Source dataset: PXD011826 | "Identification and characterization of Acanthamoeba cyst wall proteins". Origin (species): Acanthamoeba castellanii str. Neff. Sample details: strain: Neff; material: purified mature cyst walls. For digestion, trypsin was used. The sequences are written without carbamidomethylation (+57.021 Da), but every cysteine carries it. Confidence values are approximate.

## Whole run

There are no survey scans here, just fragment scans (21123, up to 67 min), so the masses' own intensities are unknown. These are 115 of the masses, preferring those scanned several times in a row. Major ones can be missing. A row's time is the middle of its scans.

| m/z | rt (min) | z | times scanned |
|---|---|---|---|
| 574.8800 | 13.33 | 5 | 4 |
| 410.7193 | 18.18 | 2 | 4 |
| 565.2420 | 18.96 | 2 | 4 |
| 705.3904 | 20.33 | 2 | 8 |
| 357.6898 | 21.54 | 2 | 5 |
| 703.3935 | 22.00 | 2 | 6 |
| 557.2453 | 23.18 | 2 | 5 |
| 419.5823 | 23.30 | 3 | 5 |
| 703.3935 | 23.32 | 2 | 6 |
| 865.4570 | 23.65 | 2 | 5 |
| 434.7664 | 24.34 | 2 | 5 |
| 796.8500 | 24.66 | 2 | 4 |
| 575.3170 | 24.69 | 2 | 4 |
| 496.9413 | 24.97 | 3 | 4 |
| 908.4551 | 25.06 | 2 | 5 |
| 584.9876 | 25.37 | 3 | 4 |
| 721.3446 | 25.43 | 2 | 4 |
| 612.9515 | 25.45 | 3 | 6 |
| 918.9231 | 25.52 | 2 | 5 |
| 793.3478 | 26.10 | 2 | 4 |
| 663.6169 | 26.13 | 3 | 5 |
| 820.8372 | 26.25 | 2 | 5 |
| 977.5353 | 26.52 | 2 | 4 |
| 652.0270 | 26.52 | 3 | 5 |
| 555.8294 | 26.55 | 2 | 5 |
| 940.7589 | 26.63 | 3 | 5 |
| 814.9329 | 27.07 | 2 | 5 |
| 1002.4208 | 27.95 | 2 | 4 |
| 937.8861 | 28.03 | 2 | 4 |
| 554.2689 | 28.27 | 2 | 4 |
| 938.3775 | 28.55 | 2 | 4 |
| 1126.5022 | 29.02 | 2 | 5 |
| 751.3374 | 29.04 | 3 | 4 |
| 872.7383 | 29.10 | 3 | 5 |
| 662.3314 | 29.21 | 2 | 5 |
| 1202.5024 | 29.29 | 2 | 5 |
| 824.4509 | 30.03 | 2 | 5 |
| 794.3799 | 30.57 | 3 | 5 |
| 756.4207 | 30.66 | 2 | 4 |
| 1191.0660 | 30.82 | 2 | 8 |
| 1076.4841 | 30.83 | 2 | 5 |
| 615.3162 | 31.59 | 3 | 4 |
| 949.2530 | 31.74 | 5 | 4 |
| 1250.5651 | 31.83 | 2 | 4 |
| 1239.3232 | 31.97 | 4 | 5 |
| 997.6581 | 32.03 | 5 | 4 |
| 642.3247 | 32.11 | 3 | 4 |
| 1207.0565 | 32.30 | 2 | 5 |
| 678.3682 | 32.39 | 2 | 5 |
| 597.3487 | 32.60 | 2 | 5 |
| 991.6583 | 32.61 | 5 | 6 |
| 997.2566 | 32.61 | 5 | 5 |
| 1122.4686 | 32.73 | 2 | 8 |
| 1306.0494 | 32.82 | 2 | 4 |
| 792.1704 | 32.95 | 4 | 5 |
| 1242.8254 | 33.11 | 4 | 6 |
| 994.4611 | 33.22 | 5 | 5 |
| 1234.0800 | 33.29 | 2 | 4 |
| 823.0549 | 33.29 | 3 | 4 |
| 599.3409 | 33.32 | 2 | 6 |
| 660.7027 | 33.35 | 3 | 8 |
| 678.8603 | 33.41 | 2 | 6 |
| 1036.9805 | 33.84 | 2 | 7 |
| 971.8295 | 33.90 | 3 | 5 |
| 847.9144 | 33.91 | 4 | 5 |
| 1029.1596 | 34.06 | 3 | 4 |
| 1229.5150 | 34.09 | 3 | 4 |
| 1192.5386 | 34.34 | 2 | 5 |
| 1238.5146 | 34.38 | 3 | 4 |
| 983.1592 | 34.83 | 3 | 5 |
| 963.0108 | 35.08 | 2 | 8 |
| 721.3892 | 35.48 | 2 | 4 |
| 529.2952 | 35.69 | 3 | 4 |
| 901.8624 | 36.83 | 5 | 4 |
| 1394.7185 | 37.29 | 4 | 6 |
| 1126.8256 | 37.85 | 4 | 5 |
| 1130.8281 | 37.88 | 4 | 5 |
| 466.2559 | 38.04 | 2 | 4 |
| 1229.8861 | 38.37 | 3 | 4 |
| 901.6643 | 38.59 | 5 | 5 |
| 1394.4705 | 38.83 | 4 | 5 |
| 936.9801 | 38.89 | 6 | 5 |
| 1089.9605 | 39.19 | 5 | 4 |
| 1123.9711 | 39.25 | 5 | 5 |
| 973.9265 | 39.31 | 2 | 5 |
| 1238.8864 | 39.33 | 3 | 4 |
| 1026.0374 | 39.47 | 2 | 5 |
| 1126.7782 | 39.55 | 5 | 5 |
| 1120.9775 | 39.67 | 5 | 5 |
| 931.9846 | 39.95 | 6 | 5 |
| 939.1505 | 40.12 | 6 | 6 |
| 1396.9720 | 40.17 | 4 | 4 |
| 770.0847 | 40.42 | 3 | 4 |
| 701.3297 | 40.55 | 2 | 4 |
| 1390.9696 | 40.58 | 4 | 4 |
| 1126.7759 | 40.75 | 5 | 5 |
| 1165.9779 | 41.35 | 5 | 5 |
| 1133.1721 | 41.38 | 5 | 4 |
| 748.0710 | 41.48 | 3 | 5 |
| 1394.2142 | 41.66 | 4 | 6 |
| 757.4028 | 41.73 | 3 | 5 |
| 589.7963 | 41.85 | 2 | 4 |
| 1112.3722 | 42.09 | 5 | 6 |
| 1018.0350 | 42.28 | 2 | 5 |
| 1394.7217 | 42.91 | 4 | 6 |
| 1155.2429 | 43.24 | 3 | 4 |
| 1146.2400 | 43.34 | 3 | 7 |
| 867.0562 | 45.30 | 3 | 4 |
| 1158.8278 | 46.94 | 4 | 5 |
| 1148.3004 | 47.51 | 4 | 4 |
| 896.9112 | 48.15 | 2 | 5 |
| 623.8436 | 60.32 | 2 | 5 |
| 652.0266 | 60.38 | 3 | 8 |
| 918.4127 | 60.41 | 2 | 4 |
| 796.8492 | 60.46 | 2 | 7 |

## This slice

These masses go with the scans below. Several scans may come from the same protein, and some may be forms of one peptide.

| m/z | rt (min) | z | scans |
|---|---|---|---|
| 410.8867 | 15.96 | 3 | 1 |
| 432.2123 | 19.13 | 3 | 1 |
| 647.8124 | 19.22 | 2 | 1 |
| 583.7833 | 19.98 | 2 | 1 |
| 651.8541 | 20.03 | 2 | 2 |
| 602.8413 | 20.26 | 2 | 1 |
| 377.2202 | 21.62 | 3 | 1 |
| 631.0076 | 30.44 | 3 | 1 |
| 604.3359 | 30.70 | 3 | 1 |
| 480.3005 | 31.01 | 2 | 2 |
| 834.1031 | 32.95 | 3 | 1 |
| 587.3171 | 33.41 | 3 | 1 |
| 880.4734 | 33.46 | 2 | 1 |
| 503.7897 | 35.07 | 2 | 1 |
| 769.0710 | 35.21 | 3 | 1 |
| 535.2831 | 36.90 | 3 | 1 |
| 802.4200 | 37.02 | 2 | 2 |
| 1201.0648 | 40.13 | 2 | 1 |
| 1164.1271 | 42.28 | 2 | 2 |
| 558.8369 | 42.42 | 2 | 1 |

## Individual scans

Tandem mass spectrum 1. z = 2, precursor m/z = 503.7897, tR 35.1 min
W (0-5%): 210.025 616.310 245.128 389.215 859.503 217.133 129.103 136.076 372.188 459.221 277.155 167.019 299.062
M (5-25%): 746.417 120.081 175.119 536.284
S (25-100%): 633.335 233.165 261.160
Ions assigned: 175.119 [y1 +R] | 389.215 [y3 +VD] | 536.284 [y4 +F] | 633.335 [y5 +P] | 746.417 [y6 +I] | 859.503 [y7 +L] | 261.160 [b2 +FL] | 372.188 [y3-NH3] | 616.310 [y5-NH3] | 233.165 [a2] | 217.133 [internal PF-CO] | 245.128 [internal PF] | 459.221 [internal PFVD] | 120.081 [F immonium]
Putative IDs:
1. FLIPFVDR - 0.99

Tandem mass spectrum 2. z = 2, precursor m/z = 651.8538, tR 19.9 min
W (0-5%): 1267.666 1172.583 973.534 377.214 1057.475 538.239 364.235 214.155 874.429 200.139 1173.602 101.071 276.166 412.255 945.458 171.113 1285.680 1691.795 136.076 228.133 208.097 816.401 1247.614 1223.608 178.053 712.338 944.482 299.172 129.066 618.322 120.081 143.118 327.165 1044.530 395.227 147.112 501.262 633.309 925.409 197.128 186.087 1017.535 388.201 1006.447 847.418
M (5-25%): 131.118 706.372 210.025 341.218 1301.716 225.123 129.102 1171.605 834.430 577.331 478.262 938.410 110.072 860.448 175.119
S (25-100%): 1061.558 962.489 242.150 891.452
Ions assigned: 175.119 [y1 +R] | 276.166 [y2 +T] | 377.214 [y3 +T] | 478.262 [y4 +T] | 577.331 [y5 +V] | 706.372 [y6 +E] | 834.430 [y7 +Q] | 891.452 [y8 +G] | 962.489 [y9 +A] | 1061.558 [y10 +V] | 242.150 [b2 +LQ] | 341.218 [b3 +V] | 412.255 [b4 +A] | 874.429 [y8-NH3] | 944.482 [y9-H2O] | 945.458 [y9-NH3] | 1044.530 [y10-NH3] | 1171.605 [y11-H2O] | 1172.583 [y11-NH3] | 225.123 [b2-NH3] | 395.227 [b4-NH3] | 214.155 [a2] | 129.066 [internal AG] | 143.118 [internal VA-CO] | 171.113 [internal VA] | 186.087 [internal GQ] | 200.139 [internal QV-CO] | 228.133 [internal QV] | 299.172 [internal QVA] | 101.071 [Q immonium]
Putative IDs:
1. LQVAGQEVTTTR - 0.99

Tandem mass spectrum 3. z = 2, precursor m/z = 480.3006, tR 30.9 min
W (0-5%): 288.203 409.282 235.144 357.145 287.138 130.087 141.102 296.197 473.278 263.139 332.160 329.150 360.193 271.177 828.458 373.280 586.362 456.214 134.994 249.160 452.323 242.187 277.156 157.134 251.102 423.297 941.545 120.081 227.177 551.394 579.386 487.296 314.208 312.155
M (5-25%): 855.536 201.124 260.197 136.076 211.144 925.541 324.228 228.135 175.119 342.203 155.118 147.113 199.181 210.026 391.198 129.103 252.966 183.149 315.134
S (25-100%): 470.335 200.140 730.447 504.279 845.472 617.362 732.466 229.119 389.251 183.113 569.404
Ions assigned: 147.113 [y1 +K] | 260.197 [y2 +L] | 373.280 [y3 +L] | 470.335 [y4 +P] | 569.404 [y5 +V] | 732.466 [y6 +Y] | 228.135 [b2 +NL] | 391.198 [b3 +Y] | 129.103 [y1-H2O] | 130.087 [y1-NH3] | 242.187 [y2-H2O] | 452.323 [y4-H2O] | 200.140 [a2] | 324.228 [internal PLL] | 360.193 [internal YVP] | 423.297 [internal VPLL] | 473.278 [internal LYVP] | 136.076 [Y immonium]
Putative IDs:
1. NLYVPLLK - 0.99

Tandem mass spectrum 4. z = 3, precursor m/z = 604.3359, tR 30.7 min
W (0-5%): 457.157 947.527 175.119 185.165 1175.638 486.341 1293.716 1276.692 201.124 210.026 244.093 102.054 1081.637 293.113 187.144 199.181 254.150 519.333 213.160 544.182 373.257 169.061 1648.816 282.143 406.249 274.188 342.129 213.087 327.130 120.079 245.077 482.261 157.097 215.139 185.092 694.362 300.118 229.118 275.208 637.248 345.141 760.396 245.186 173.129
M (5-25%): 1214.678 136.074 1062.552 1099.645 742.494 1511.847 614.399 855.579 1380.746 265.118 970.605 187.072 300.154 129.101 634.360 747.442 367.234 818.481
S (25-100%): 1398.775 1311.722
Ions assigned: 175.119 [y1 +R] | 274.188 [y2 +V] | 373.257 [y3 +V] | 486.341 [y4 +L] | 614.399 [y5 +Q] | 742.494 [y6 +K] | 855.579 [y7 +L] | 970.605 [y8 +D] | 1099.645 [y9 +E] | 1214.678 [y10 +D] | 1311.722 [y11 +P] | 1511.847 [y13 +IS] | 187.072 [b2 +EG] | 300.154 [b3 +L] | 1081.637 [y9-H2O] | 1293.716 [y11-H2O] | 1380.746 [y12-H2O] | 169.061 [b2-H2O] | 282.143 [b3-H2O] | 482.261 [b5-H2O] | 102.054 [a1] | 157.097 [internal SP-CO] | 173.129 [internal IS-CO] | 185.092 [internal SP] | 185.165 [internal LV-CO] | 201.124 [internal IS] | 213.087 [internal PD] | 213.160 [internal LV] | 229.118 [internal DL] | 245.077 [internal DE] | 300.118 [internal SPD] | 342.129 [internal PDE] | 457.157 [internal PDED]
Putative IDs:
1. EGLISPDEDLKQLVVR - 0.99

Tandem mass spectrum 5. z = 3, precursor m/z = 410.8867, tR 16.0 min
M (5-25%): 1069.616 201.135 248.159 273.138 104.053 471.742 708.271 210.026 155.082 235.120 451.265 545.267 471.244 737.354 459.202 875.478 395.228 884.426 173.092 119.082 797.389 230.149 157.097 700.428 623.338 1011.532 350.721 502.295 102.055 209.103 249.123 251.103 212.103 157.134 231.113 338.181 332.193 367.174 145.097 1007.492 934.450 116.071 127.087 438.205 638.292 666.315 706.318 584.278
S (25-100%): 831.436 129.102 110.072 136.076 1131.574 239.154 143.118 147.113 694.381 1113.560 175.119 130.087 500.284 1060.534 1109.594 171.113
Ions assigned: 147.113 [y1 +K] | 248.159 [y2 +T] | 395.228 [y3 +F] | 623.338 [y5 +EV] | 694.381 [y6 +A] | 831.436 [y7 +H] | 1060.534 [y9 +TQ] | 1131.574 [y10 +A] | 171.113 [b2 +VA] | 737.354 [b7] | 129.102 [y1-H2O] | 130.087 [y1-NH3] | 230.149 [y2-H2O] | 116.071 [y2-NH3++] | 471.244 [y8-H2O++] | 471.742 [y8-NH3++] | 1113.560 [y10-H2O] | 143.118 [a2] | 145.097 [internal AT-CO] | 155.082 [internal AT-H2O] | 173.092 [internal AT] | 209.103 [internal HA] | 231.113 [internal FT-H2O] | 249.123 [internal FT] | 367.174 [internal TQH] | 438.205 [internal ATQH] | 102.055 [E immonium] | 110.072 [H immonium]
Putative IDs:
1. VATQHAEVFTK - 0.99

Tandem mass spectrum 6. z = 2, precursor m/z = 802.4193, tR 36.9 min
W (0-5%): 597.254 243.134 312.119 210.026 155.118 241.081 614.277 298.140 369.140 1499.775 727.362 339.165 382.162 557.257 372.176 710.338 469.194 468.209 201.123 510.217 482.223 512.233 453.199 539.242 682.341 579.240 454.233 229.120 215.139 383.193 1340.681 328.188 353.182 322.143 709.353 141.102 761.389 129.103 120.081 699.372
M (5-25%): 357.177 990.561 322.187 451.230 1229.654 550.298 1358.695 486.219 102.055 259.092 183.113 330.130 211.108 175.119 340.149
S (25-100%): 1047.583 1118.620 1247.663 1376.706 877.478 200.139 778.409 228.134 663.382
Ions assigned: 175.119 [y1 +R] | 322.187 [y2 +F] | 451.230 [y3 +E] | 550.298 [y4 +V] | 663.382 [y5 +L] | 778.409 [y6 +D] | 877.478 [y7 +V] | 990.561 [y8 +L] | 1047.583 [y9 +G] | 1118.620 [y10 +A] | 1247.663 [y11 +E] | 1376.706 [y12 +E] | 228.134 [b2 +NL] | 357.177 [b3 +E] | 486.219 [b4 +E] | 557.257 [b5 +A] | 614.277 [b6 +G] | 727.362 [b7 +L] | 761.389 [y6-NH3] | 1229.654 [y11-H2O] | 1358.695 [y12-H2O] | 211.108 [b2-NH3] | 339.165 [b3-H2O] | 340.149 [b3-NH3] | 468.209 [b4-H2O] | 469.194 [b4-NH3] | 539.242 [b5-H2O] | 597.254 [b6-NH3] | 709.353 [b7-H2O] | 710.338 [b7-NH3] | 200.139 [a2] | 201.123 [internal DL-CO] | 215.139 [internal LE-CO] | 229.120 [internal DL] | 241.081 [internal EE-H2O] | 243.134 [internal LE] | 259.092 [internal EE] | 312.119 [internal EEA-H2O] | 328.188 [internal LVD] | 330.130 [internal EEA] | 372.176 [internal LEE] | 102.055 [E immonium] | 120.081 [F immonium]
Putative IDs:
1. NLEEAGLVDLVEFR - 0.99

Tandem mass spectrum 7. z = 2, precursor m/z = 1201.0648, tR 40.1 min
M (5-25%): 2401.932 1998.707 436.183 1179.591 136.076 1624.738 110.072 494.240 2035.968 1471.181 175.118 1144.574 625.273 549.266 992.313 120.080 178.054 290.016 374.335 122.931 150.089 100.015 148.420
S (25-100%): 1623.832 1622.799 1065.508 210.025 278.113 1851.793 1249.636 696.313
Ions assigned: 175.118 [y1 +R] | 494.240 [y4 +STM] | 625.273 [y5 +M] | 696.313 [y6 +A] | 1065.508 [y9 +QQL] | 1249.636 [y11 +AI] | 1622.799 [y14 +PEF] | 436.183 [b4] | 549.266 [b5 +I] | 278.113 [internal YN] | 120.080 [F immonium] | 136.076 [Y immonium]
Putative IDs:
1. ASYNIDDPEFAIQQLAMSTMR - 0.90

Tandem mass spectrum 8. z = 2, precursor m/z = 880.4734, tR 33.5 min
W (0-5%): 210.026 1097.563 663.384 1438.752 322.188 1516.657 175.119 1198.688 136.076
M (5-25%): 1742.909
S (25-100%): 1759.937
Compared with scan 6, the neutral mass is about 156.11 Da heavier. Shared peaks include that scan's y1, y2 and y5.
Ions assigned: 175.119 [y1 +R] | 322.188 [y2 +F] | 663.384 [y5 +LVE] | 1097.563 [b10] | 1438.752 [b13 +LVE] | 1759.937 [precursor]
Putative IDs:
1. RNLEEAGLVDLVEFR - 0.60

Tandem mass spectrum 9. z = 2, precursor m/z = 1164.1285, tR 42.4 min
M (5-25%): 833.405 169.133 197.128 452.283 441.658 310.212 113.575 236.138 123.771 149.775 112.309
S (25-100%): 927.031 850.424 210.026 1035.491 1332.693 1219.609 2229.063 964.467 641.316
Ions assigned: 850.424 [y7] | 964.467 [y8 +N] | 1035.491 [y9 +A] | 1219.609 [y11 +AL] | 1332.693 [y12 +L] | 452.283 [b5] | 833.405 [y7-NH3]
Putative IDs:
1. AALPVLSDEVLALANPESYNLK - 0.90

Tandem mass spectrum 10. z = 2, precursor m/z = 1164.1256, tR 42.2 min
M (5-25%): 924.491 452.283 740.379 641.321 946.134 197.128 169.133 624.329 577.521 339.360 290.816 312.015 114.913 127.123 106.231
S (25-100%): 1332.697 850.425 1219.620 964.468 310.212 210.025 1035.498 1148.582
The same precursor as scan 9 and at about the same time. The peaks in common include that scan's b5, y7, y8, y9, y11 and y12.
Ions assigned: 624.329 [y5] | 850.425 [y7 +PE] | 964.468 [y8 +N] | 1035.498 [y9 +A] | 1148.582 [y10 +L] | 1219.620 [y11 +A] | 1332.697 [y12 +L] | 452.283 [b5] | 169.133 [internal PV-CO] | 197.128 [internal PV] | 310.212 [internal LPV]
Putative IDs:
1. AALPVLSDEVLALANPESYNLK - 0.90

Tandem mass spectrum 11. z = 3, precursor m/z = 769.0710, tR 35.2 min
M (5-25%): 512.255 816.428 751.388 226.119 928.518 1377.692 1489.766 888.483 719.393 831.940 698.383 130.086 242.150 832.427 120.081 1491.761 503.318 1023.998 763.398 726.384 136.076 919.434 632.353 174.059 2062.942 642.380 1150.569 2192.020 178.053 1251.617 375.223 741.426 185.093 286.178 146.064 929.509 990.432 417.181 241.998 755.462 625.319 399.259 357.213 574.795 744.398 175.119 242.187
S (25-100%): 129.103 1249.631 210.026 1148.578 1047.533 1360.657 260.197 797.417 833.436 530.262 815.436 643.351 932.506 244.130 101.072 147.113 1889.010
Ions assigned: 147.113 [y1 +K] | 260.197 [y2 +L] | 375.223 [y3 +D] | 503.318 [y4 +K] | 632.353 [y5 +E] | 719.393 [y6 +S] | 833.436 [y7 +N] | 932.506 [y8 +V] | 1047.533 [y9 +D] | 1148.578 [y10 +T] | 574.795 [y10++] | 1249.631 [y11 +T] | 625.319 [y11++] | 1377.692 [y12 +Q] | 831.940 [y15++ +TAI] | 888.483 [y16++ +I] | 1889.010 [y17 +L] | 174.059 [b1 +(+42.01)-M] | 417.181 [b3 +DK] | 530.262 [b4 +L] | 643.351 [b5 +I] | 744.398 [b6 +T] | 815.436 [b7 +A] | 928.518 [b8 +I] | 129.103 [y1-H2O] | 130.086 [y1-NH3] | 242.187 [y2-H2O] | 357.213 [y3-H2O] | 1360.657 [y12-NH3] | 512.255 [b4-H2O] | 726.384 [b6-H2O] | 797.417 [b7-H2O] | 146.064 [a1] | 763.398 [precursor-NH3+++] | 242.150 [internal IQ] | 244.130 [internal DK] | 286.178 [internal ITA] | 399.259 [internal LITA] | 101.072 [Q immonium]
Putative IDs:
1. (+42.01)-MDKLITAIQTTDVNSEKDLK - 0.99

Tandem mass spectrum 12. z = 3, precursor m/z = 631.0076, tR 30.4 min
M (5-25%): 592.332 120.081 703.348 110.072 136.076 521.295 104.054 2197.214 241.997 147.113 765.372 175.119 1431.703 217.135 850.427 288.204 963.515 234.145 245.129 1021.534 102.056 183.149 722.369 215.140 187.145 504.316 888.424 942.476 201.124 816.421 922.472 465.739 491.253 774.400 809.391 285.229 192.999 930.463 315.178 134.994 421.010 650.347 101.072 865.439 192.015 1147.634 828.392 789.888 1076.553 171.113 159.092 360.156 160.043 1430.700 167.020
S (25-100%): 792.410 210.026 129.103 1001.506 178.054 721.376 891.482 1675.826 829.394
Ions assigned: none made
Putative IDs: no peptide assigned

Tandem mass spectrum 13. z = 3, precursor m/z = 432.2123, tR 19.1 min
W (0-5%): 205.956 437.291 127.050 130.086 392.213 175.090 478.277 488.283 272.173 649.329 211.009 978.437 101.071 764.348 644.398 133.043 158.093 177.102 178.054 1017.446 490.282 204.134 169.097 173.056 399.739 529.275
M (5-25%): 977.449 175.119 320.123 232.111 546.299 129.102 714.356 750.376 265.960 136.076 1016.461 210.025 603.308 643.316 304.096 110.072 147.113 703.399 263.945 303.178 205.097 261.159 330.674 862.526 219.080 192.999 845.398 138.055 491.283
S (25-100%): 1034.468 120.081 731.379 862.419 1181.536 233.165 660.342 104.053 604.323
Ions assigned: 175.119 [y1 +R] | 303.178 [y2 +Q] | 546.299 [y4 +DK] | 660.342 [y5 +N] | 330.674 [y5++] | 731.379 [y6 +A] | 862.419 [y7 +M] | 977.449 [y8 +D] | 1034.468 [y9 +G] | 1181.536 [y10 +F] | 261.159 [b2 +LF] | 158.093 [y1-NH3] | 529.275 [y4-NH3] | 643.316 [y5-NH3] | 714.356 [y6-NH3] | 845.398 [y7-NH3] | 1016.461 [y9-H2O] | 1017.446 [y9-NH3] | 233.165 [a2] | 173.056 [internal GD] | 177.102 [internal FG-CO] | 205.097 [internal FG] | 304.096 [internal GDM] | 320.123 [internal FGD] | 101.071 [Q immonium] | 104.053 [M immonium] | 120.081 [F immonium]
Putative IDs:
1. LFGDMANDKQR - 0.99

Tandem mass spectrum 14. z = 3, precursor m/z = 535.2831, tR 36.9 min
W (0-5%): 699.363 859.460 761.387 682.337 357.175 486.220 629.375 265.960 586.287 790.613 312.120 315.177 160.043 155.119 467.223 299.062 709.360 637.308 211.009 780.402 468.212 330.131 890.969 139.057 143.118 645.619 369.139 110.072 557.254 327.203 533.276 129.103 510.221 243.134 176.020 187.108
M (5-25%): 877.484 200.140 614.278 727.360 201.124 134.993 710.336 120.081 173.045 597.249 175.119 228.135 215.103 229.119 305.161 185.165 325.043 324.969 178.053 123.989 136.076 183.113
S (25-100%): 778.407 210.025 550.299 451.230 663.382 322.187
Same neutral mass as scan 6, in a different charge state and at about the same time. Recurring here: that scan's b7, y1, y2, y3, y4, y5, y6 and y7.
Ions assigned: 175.119 [y1 +R] | 322.187 [y2 +F] | 451.230 [y3 +E] | 550.299 [y4 +V] | 663.382 [y5 +L] | 778.407 [y6 +D] | 877.484 [y7 +V] | 228.135 [b2 +NL] | 357.175 [b3 +E] | 486.220 [b4 +E] | 557.254 [b5 +A] | 614.278 [b6 +G] | 727.360 [b7 +L] | 305.161 [y2-NH3] | 533.276 [y4-NH3] | 761.387 [y6-NH3] | 859.460 [y7-H2O] | 468.212 [b4-H2O] | 597.249 [b6-NH3] | 710.336 [b7-NH3] | 200.140 [a2] | 586.287 [a6] | 699.363 [a7] | 187.108 [internal VD-CO] | 201.124 [internal DL-CO] | 215.103 [internal VD] | 229.119 [internal DL] | 243.134 [internal LE] | 312.120 [internal EEA-H2O] | 330.131 [internal EEA] | 120.081 [F immonium]
Putative IDs:
1. NLEEAGLVDLVEFR - 0.99

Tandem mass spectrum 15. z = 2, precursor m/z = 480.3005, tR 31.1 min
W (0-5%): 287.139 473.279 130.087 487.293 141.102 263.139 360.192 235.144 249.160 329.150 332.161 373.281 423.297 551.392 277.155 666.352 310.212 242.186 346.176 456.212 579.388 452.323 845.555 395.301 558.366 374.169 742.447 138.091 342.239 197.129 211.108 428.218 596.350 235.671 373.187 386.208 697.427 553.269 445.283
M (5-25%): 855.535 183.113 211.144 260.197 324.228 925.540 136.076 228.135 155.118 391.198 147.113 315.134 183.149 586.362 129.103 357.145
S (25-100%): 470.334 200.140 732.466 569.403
The same precursor as scan 3 and at about the same time. The peaks in common include that scan's b2, b3, y1, y2, y3, y4, y5 and y6.
Ions assigned: 147.113 [y1 +K] | 260.197 [y2 +L] | 373.281 [y3 +L] | 470.334 [y4 +P] | 235.671 [y4++] | 569.403 [y5 +V] | 732.466 [y6 +Y] | 845.555 [y7 +L] | 228.135 [b2 +NL] | 391.198 [b3 +Y] | 129.103 [y1-H2O] | 130.087 [y1-NH3] | 242.186 [y2-H2O] | 452.323 [y4-H2O] | 211.108 [b2-NH3] | 373.187 [b3-H2O] | 374.169 [b3-NH3] | 200.140 [a2] | 183.149 [internal PL-CO] | 197.129 [internal VP] | 211.144 [internal PL] | 235.144 [internal YV-CO] | 249.160 [internal LY-CO] | 263.139 [internal YV] | 277.155 [internal LY] | 310.212 [internal VPL] | 324.228 [internal PLL] | 360.192 [internal YVP] | 423.297 [internal VPLL] | 473.279 [internal LYVP] | 136.076 [Y immonium]
Putative IDs:
1. NLYVPLLK - 0.99

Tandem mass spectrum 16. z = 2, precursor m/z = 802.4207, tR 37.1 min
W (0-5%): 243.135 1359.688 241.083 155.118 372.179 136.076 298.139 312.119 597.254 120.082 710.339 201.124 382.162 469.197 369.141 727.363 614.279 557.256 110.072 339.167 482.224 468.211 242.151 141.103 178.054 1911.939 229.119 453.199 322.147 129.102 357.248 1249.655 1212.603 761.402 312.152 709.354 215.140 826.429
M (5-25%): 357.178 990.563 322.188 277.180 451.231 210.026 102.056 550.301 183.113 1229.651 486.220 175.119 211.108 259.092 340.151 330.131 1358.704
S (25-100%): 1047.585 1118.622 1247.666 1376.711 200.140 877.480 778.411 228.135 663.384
The same neutral mass as scan 14, at another charge and at about the same time. Shared peaks include scan 14's b7, y1, y2, y3, y4, y5, y6 and y7.
Ions assigned: 175.119 [y1 +R] | 322.188 [y2 +F] | 451.231 [y3 +E] | 550.301 [y4 +V] | 663.384 [y5 +L] | 778.411 [y6 +D] | 877.480 [y7 +V] | 990.563 [y8 +L] | 1047.585 [y9 +G] | 1118.622 [y10 +A] | 1247.666 [y11 +E] | 1376.711 [y12 +E] | 228.135 [b2 +NL] | 357.178 [b3 +E] | 486.220 [b4 +E] | 557.256 [b5 +A] | 614.279 [b6 +G] | 727.363 [b7 +L] | 826.429 [b8 +V] | 1229.651 [y11-H2O] | 1358.704 [y12-H2O] | 1359.688 [y12-NH3] | 211.108 [b2-NH3] | 339.167 [b3-H2O] | 340.151 [b3-NH3] | 468.211 [b4-H2O] | 469.197 [b4-NH3] | 597.254 [b6-NH3] | 709.354 [b7-H2O] | 710.339 [b7-NH3] | 200.140 [a2] | 201.124 [internal DL-CO] | 215.140 [internal LE-CO] | 229.119 [internal DL] | 241.083 [internal EE-H2O] | 242.151 [internal AGL] | 243.135 [internal LE] | 259.092 [internal EE] | 312.119 [internal EEA-H2O] | 330.131 [internal EEA] | 372.179 [internal LEE] | 102.056 [E immonium] | 120.082 [F immonium]
Putative IDs:
1. NLEEAGLVDLVEFR - 0.99

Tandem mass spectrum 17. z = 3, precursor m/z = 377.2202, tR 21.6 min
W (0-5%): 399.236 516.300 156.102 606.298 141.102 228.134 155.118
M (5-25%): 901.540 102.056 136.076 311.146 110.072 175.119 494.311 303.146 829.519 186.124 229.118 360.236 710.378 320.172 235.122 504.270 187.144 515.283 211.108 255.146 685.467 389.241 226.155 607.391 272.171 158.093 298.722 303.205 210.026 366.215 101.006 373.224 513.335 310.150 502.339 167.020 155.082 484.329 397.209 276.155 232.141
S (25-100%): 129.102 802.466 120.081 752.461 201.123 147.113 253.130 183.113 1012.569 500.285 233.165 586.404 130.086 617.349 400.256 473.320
Ions assigned: 147.113 [y1 +K] | 276.155 [y2 +E] | 389.241 [y3 +L] | 504.270 [y4 +D] | 617.349 [y5 +L] | 373.224 [y6++ +K] | 802.466 [y7 +G] | 901.540 [y8 +V] | 229.118 [b2 +VE] | 129.102 [y1-H2O] | 130.086 [y1-NH3] | 1012.569 [y9-H2O] | 211.108 [b2-H2O] | 201.123 [a2] | 102.056 [E immonium]
Putative IDs:
1. VEVGKLDLEK - 0.99

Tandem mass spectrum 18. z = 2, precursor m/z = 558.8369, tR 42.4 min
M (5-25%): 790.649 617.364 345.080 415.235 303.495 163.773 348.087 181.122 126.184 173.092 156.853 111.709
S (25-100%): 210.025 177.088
Ions assigned: 617.364 [y6] | 173.092 [b2 +TA]
Putative IDs:
1. TATILAAEAKK - 0.60

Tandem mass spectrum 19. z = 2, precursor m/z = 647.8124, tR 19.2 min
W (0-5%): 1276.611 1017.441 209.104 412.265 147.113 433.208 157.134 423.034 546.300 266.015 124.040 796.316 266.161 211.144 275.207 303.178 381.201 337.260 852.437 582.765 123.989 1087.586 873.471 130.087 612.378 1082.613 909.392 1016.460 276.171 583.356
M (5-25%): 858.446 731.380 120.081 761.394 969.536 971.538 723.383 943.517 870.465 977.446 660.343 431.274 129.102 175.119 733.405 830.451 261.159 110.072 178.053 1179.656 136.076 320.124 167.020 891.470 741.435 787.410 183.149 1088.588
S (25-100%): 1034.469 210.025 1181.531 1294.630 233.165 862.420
The same neutral mass as scan 13, in a different charge state and at about the same time. Shared peaks include scan 13's y2, y4, y5, y6, y7, y8, y9 and y10.
Ions assigned: 175.119 [y1 +R] | 303.178 [y2 +Q] | 431.274 [y3 +K] | 546.300 [y4 +D] | 660.343 [y5 +N] | 731.380 [y6 +A] | 862.420 [y7 +M] | 977.446 [y8 +D] | 1034.469 [y9 +G] | 1181.531 [y10 +F] | 261.159 [b2 +LF] | 433.208 [b4 +GD] | 1016.460 [y9-H2O] | 1017.441 [y9-NH3] | 233.165 [a2] | 320.124 [internal FGD] | 120.081 [F immonium]
Putative IDs:
1. LFGDMANDKQR - 0.99

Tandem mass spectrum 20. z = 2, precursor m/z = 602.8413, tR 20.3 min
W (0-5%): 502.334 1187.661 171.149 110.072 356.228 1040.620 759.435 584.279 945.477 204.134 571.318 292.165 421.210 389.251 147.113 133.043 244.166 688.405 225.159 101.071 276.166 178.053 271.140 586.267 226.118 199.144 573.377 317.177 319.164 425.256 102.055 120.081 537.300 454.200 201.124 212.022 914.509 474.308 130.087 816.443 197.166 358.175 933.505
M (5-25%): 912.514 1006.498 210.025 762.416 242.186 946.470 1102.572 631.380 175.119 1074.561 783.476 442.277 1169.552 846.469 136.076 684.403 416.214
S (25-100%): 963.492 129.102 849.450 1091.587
Ions assigned: 175.119 [y1 +R] | 442.277 [y4 +PGL] | 571.318 [y5 +E] | 684.403 [y6 +L] | 783.476 [y7 +V] | 912.514 [y8 +E] | 1040.620 [y9 +K] | 292.165 [b2 +YK] | 421.210 [b3 +E] | 762.416 [b6 +VLE] | 425.256 [y4-NH3] | 102.055 [E immonium] | 136.076 [Y immonium]
Putative IDs:
1. YKEVLEPGLR selected as M+1 - 0.99

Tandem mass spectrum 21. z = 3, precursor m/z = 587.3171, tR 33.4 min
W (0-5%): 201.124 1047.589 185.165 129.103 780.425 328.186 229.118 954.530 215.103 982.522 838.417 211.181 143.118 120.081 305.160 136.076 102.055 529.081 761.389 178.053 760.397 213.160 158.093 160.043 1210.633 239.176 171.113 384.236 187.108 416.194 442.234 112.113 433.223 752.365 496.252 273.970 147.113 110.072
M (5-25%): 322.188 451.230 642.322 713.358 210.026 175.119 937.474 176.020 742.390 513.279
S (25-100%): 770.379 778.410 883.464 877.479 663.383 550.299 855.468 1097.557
Against scan 14, this peptide measures about 156.10 Da heavier. Shared peaks include scan 14's y1, y2, y3, y4, y5, y6 and y7. Shifted by that mass: scan 14's b2 to 384.236 (b3 here), b3 to 513.279 (b4 here), b4 to 642.322 (b5 here), b5 to 713.358 (b6 here), b6 to 770.379 (b7 here).
Ions assigned: 175.119 [y1 +R] | 322.188 [y2 +F] | 451.230 [y3 +E] | 550.299 [y4 +V] | 663.383 [y5 +L] | 778.410 [y6 +D] | 877.479 [y7 +V] | 1047.589 [y9 +GL] | 384.236 [b3 +RNL] | 513.279 [b4 +E] | 642.322 [b5 +E] | 713.358 [b6 +A] | 770.379 [b7 +G] | 883.464 [b8 +L] | 442.234 [b8++] | 1097.557 [b10 +VD] | 1210.633 [b11 +L] | 158.093 [y1-NH3] | 305.160 [y2-NH3] | 433.223 [y3-H2O] | 760.397 [y6-H2O] | 761.389 [y6-NH3] | 496.252 [b4-NH3] | 752.365 [b7-H2O] | 855.468 [a8] | 143.118 [internal GL-CO] | 171.113 [internal GL] | 185.165 [internal LV-CO] | 187.108 [internal VD-CO] | 201.124 [internal DL-CO] | 213.160 [internal LV] | 215.103 [internal VD] | 229.118 [internal DL] | 328.186 [internal LVD] | 102.055 [E immonium] | 120.081 [F immonium]
Putative IDs:
1. RNLEEAGLVDLVEFR - 0.99

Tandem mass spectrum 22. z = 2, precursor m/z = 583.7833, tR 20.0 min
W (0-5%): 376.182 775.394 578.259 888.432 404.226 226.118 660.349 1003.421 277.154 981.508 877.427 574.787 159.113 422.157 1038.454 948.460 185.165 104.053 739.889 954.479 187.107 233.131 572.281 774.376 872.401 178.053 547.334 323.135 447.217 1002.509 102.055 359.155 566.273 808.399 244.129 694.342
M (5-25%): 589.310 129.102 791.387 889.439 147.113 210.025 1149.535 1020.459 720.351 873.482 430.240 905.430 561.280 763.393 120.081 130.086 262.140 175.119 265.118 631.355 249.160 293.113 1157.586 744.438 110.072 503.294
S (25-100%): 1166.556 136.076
Ions assigned: 147.113 [y1 +K] | 262.140 [y2 +D] | 376.182 [y3 +N] | 447.217 [y4 +A] | 578.259 [y5 +M] | 589.310 [b5] | 720.351 [b6 +M] | 791.387 [b7 +A] | 905.430 [b8 +N] | 1020.459 [b9 +D] | 129.102 [y1-H2O] | 130.086 [y1-NH3] | 244.129 [y2-H2O] | 359.155 [y3-NH3] | 572.281 [b5-NH3] | 1003.421 [b9-NH3] | 763.393 [a7] | 1166.556 [precursor] | 104.053 [M immonium] | 120.081 [F immonium]
Putative IDs:
1. RLFGDMANDK - 0.99
Likely co-fragmented peptide: LYNNVMPASR, 2+, precursor 582.79. Ions: 175.119 [y1] | 277.154 [b2] | 430.240 [y4] | 561.280 [y5] | 660.349 [y6] | 888.432 [y8]

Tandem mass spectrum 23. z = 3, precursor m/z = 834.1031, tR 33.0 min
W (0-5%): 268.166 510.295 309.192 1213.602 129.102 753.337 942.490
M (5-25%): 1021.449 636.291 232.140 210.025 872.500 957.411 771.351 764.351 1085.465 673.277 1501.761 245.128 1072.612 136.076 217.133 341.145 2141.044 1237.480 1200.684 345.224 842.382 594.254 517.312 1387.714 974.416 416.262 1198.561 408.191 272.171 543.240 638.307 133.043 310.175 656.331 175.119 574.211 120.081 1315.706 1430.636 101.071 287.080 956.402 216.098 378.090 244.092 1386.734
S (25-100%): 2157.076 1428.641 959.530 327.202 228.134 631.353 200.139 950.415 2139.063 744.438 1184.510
Ions assigned: none made
Putative IDs: unknown

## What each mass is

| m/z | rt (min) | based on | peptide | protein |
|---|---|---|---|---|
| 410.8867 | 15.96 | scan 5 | VATQHAEVFTK | COP9 signalosome complex subunit 3 (L8GUX4) |
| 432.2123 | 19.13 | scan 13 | LFGDMANDKQR | O-methyltransferase family 3 protein (L8H7B6) |
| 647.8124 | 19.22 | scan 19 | LFGDMANDKQR | O-methyltransferase family 3 protein (L8H7B6) |
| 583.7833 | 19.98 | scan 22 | RLFGDMANDK | O-methyltransferase family 3 protein (L8H7B6) |
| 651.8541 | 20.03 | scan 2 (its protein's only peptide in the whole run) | LQVAGQEVTTTR | C2 domain-containing protein (L8HB93) (rests on one peptide) |
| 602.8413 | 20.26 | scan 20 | YKEVLEPGLR selected as M+1 | SPFH domain / Band 7 family protein (L8GK25) |
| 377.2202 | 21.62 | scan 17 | VEVGKLDLEK | SPFH domain / Band 7 family protein (L8GK25) |
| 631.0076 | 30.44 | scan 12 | not assigned | - |
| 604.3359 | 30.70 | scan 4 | EGLISPDEDLKQLVVR | O-methyltransferase family 3 protein (L8H7B6) |
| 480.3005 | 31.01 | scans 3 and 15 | NLYVPLLK | O-methyltransferase family 3 protein (L8H7B6) |
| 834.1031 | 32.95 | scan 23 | not assigned | - |
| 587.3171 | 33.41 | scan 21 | RNLEEAGLVDLVEFR | O-methyltransferase family 3 protein (L8H7B6) |
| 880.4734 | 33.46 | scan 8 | RNLEEAGLVDLVEFR (uncertain) | O-methyltransferase family 3 protein (L8H7B6), if the peptide is right |
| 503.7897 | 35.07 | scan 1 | FLIPFVDR | SPFH domain / Band 7 family protein (L8GK25) |
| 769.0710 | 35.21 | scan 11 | (+42.01)-MDKLITAIQTTDVNSEKDLK | COP9 signalosome complex subunit 3 (L8GUX4) |
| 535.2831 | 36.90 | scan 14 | NLEEAGLVDLVEFR | O-methyltransferase family 3 protein (L8H7B6) |
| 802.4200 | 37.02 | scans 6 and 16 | NLEEAGLVDLVEFR | O-methyltransferase family 3 protein (L8H7B6) |
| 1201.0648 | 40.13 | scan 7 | ASYNIDDPEFAIQQLAMSTMR | SPFH domain / Band 7 family protein (L8GK25) |
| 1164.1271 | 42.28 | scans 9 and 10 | AALPVLSDEVLALANPESYNLK | COP9 signalosome complex subunit 3 (L8GUX4) |
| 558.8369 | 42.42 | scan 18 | TATILAAEAKK (uncertain) | SPFH domain / Band 7 family protein (L8GK25), if the peptide is right |

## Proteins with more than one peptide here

- Scans 1, 7, 17 and 20: 4 peptides of SPFH domain / Band 7 family protein (ACA1_156480, L8GK25). These scans cover residues 79-96 and 139-169 of its 383 residues. Scan 18 may belong here too.
- Scans 3, 4, 6, 13, 14, 15, 16, 19, 21 and 22: 6 peptides of O-methyltransferase family 3 protein (ACA1_052800, L8H7B6). These scans cover residues 15-26, 37-52, 135-149 and 175-182 of its 237 residues. Scan 8 may belong here too.
- Scans 5, 9, 10 and 11: 3 peptides of COP9 signalosome complex subunit 3 (ACA1_188490, L8GUX4). These scans cover residues 1-20, 129-150 and 251-261 of its 323 residues.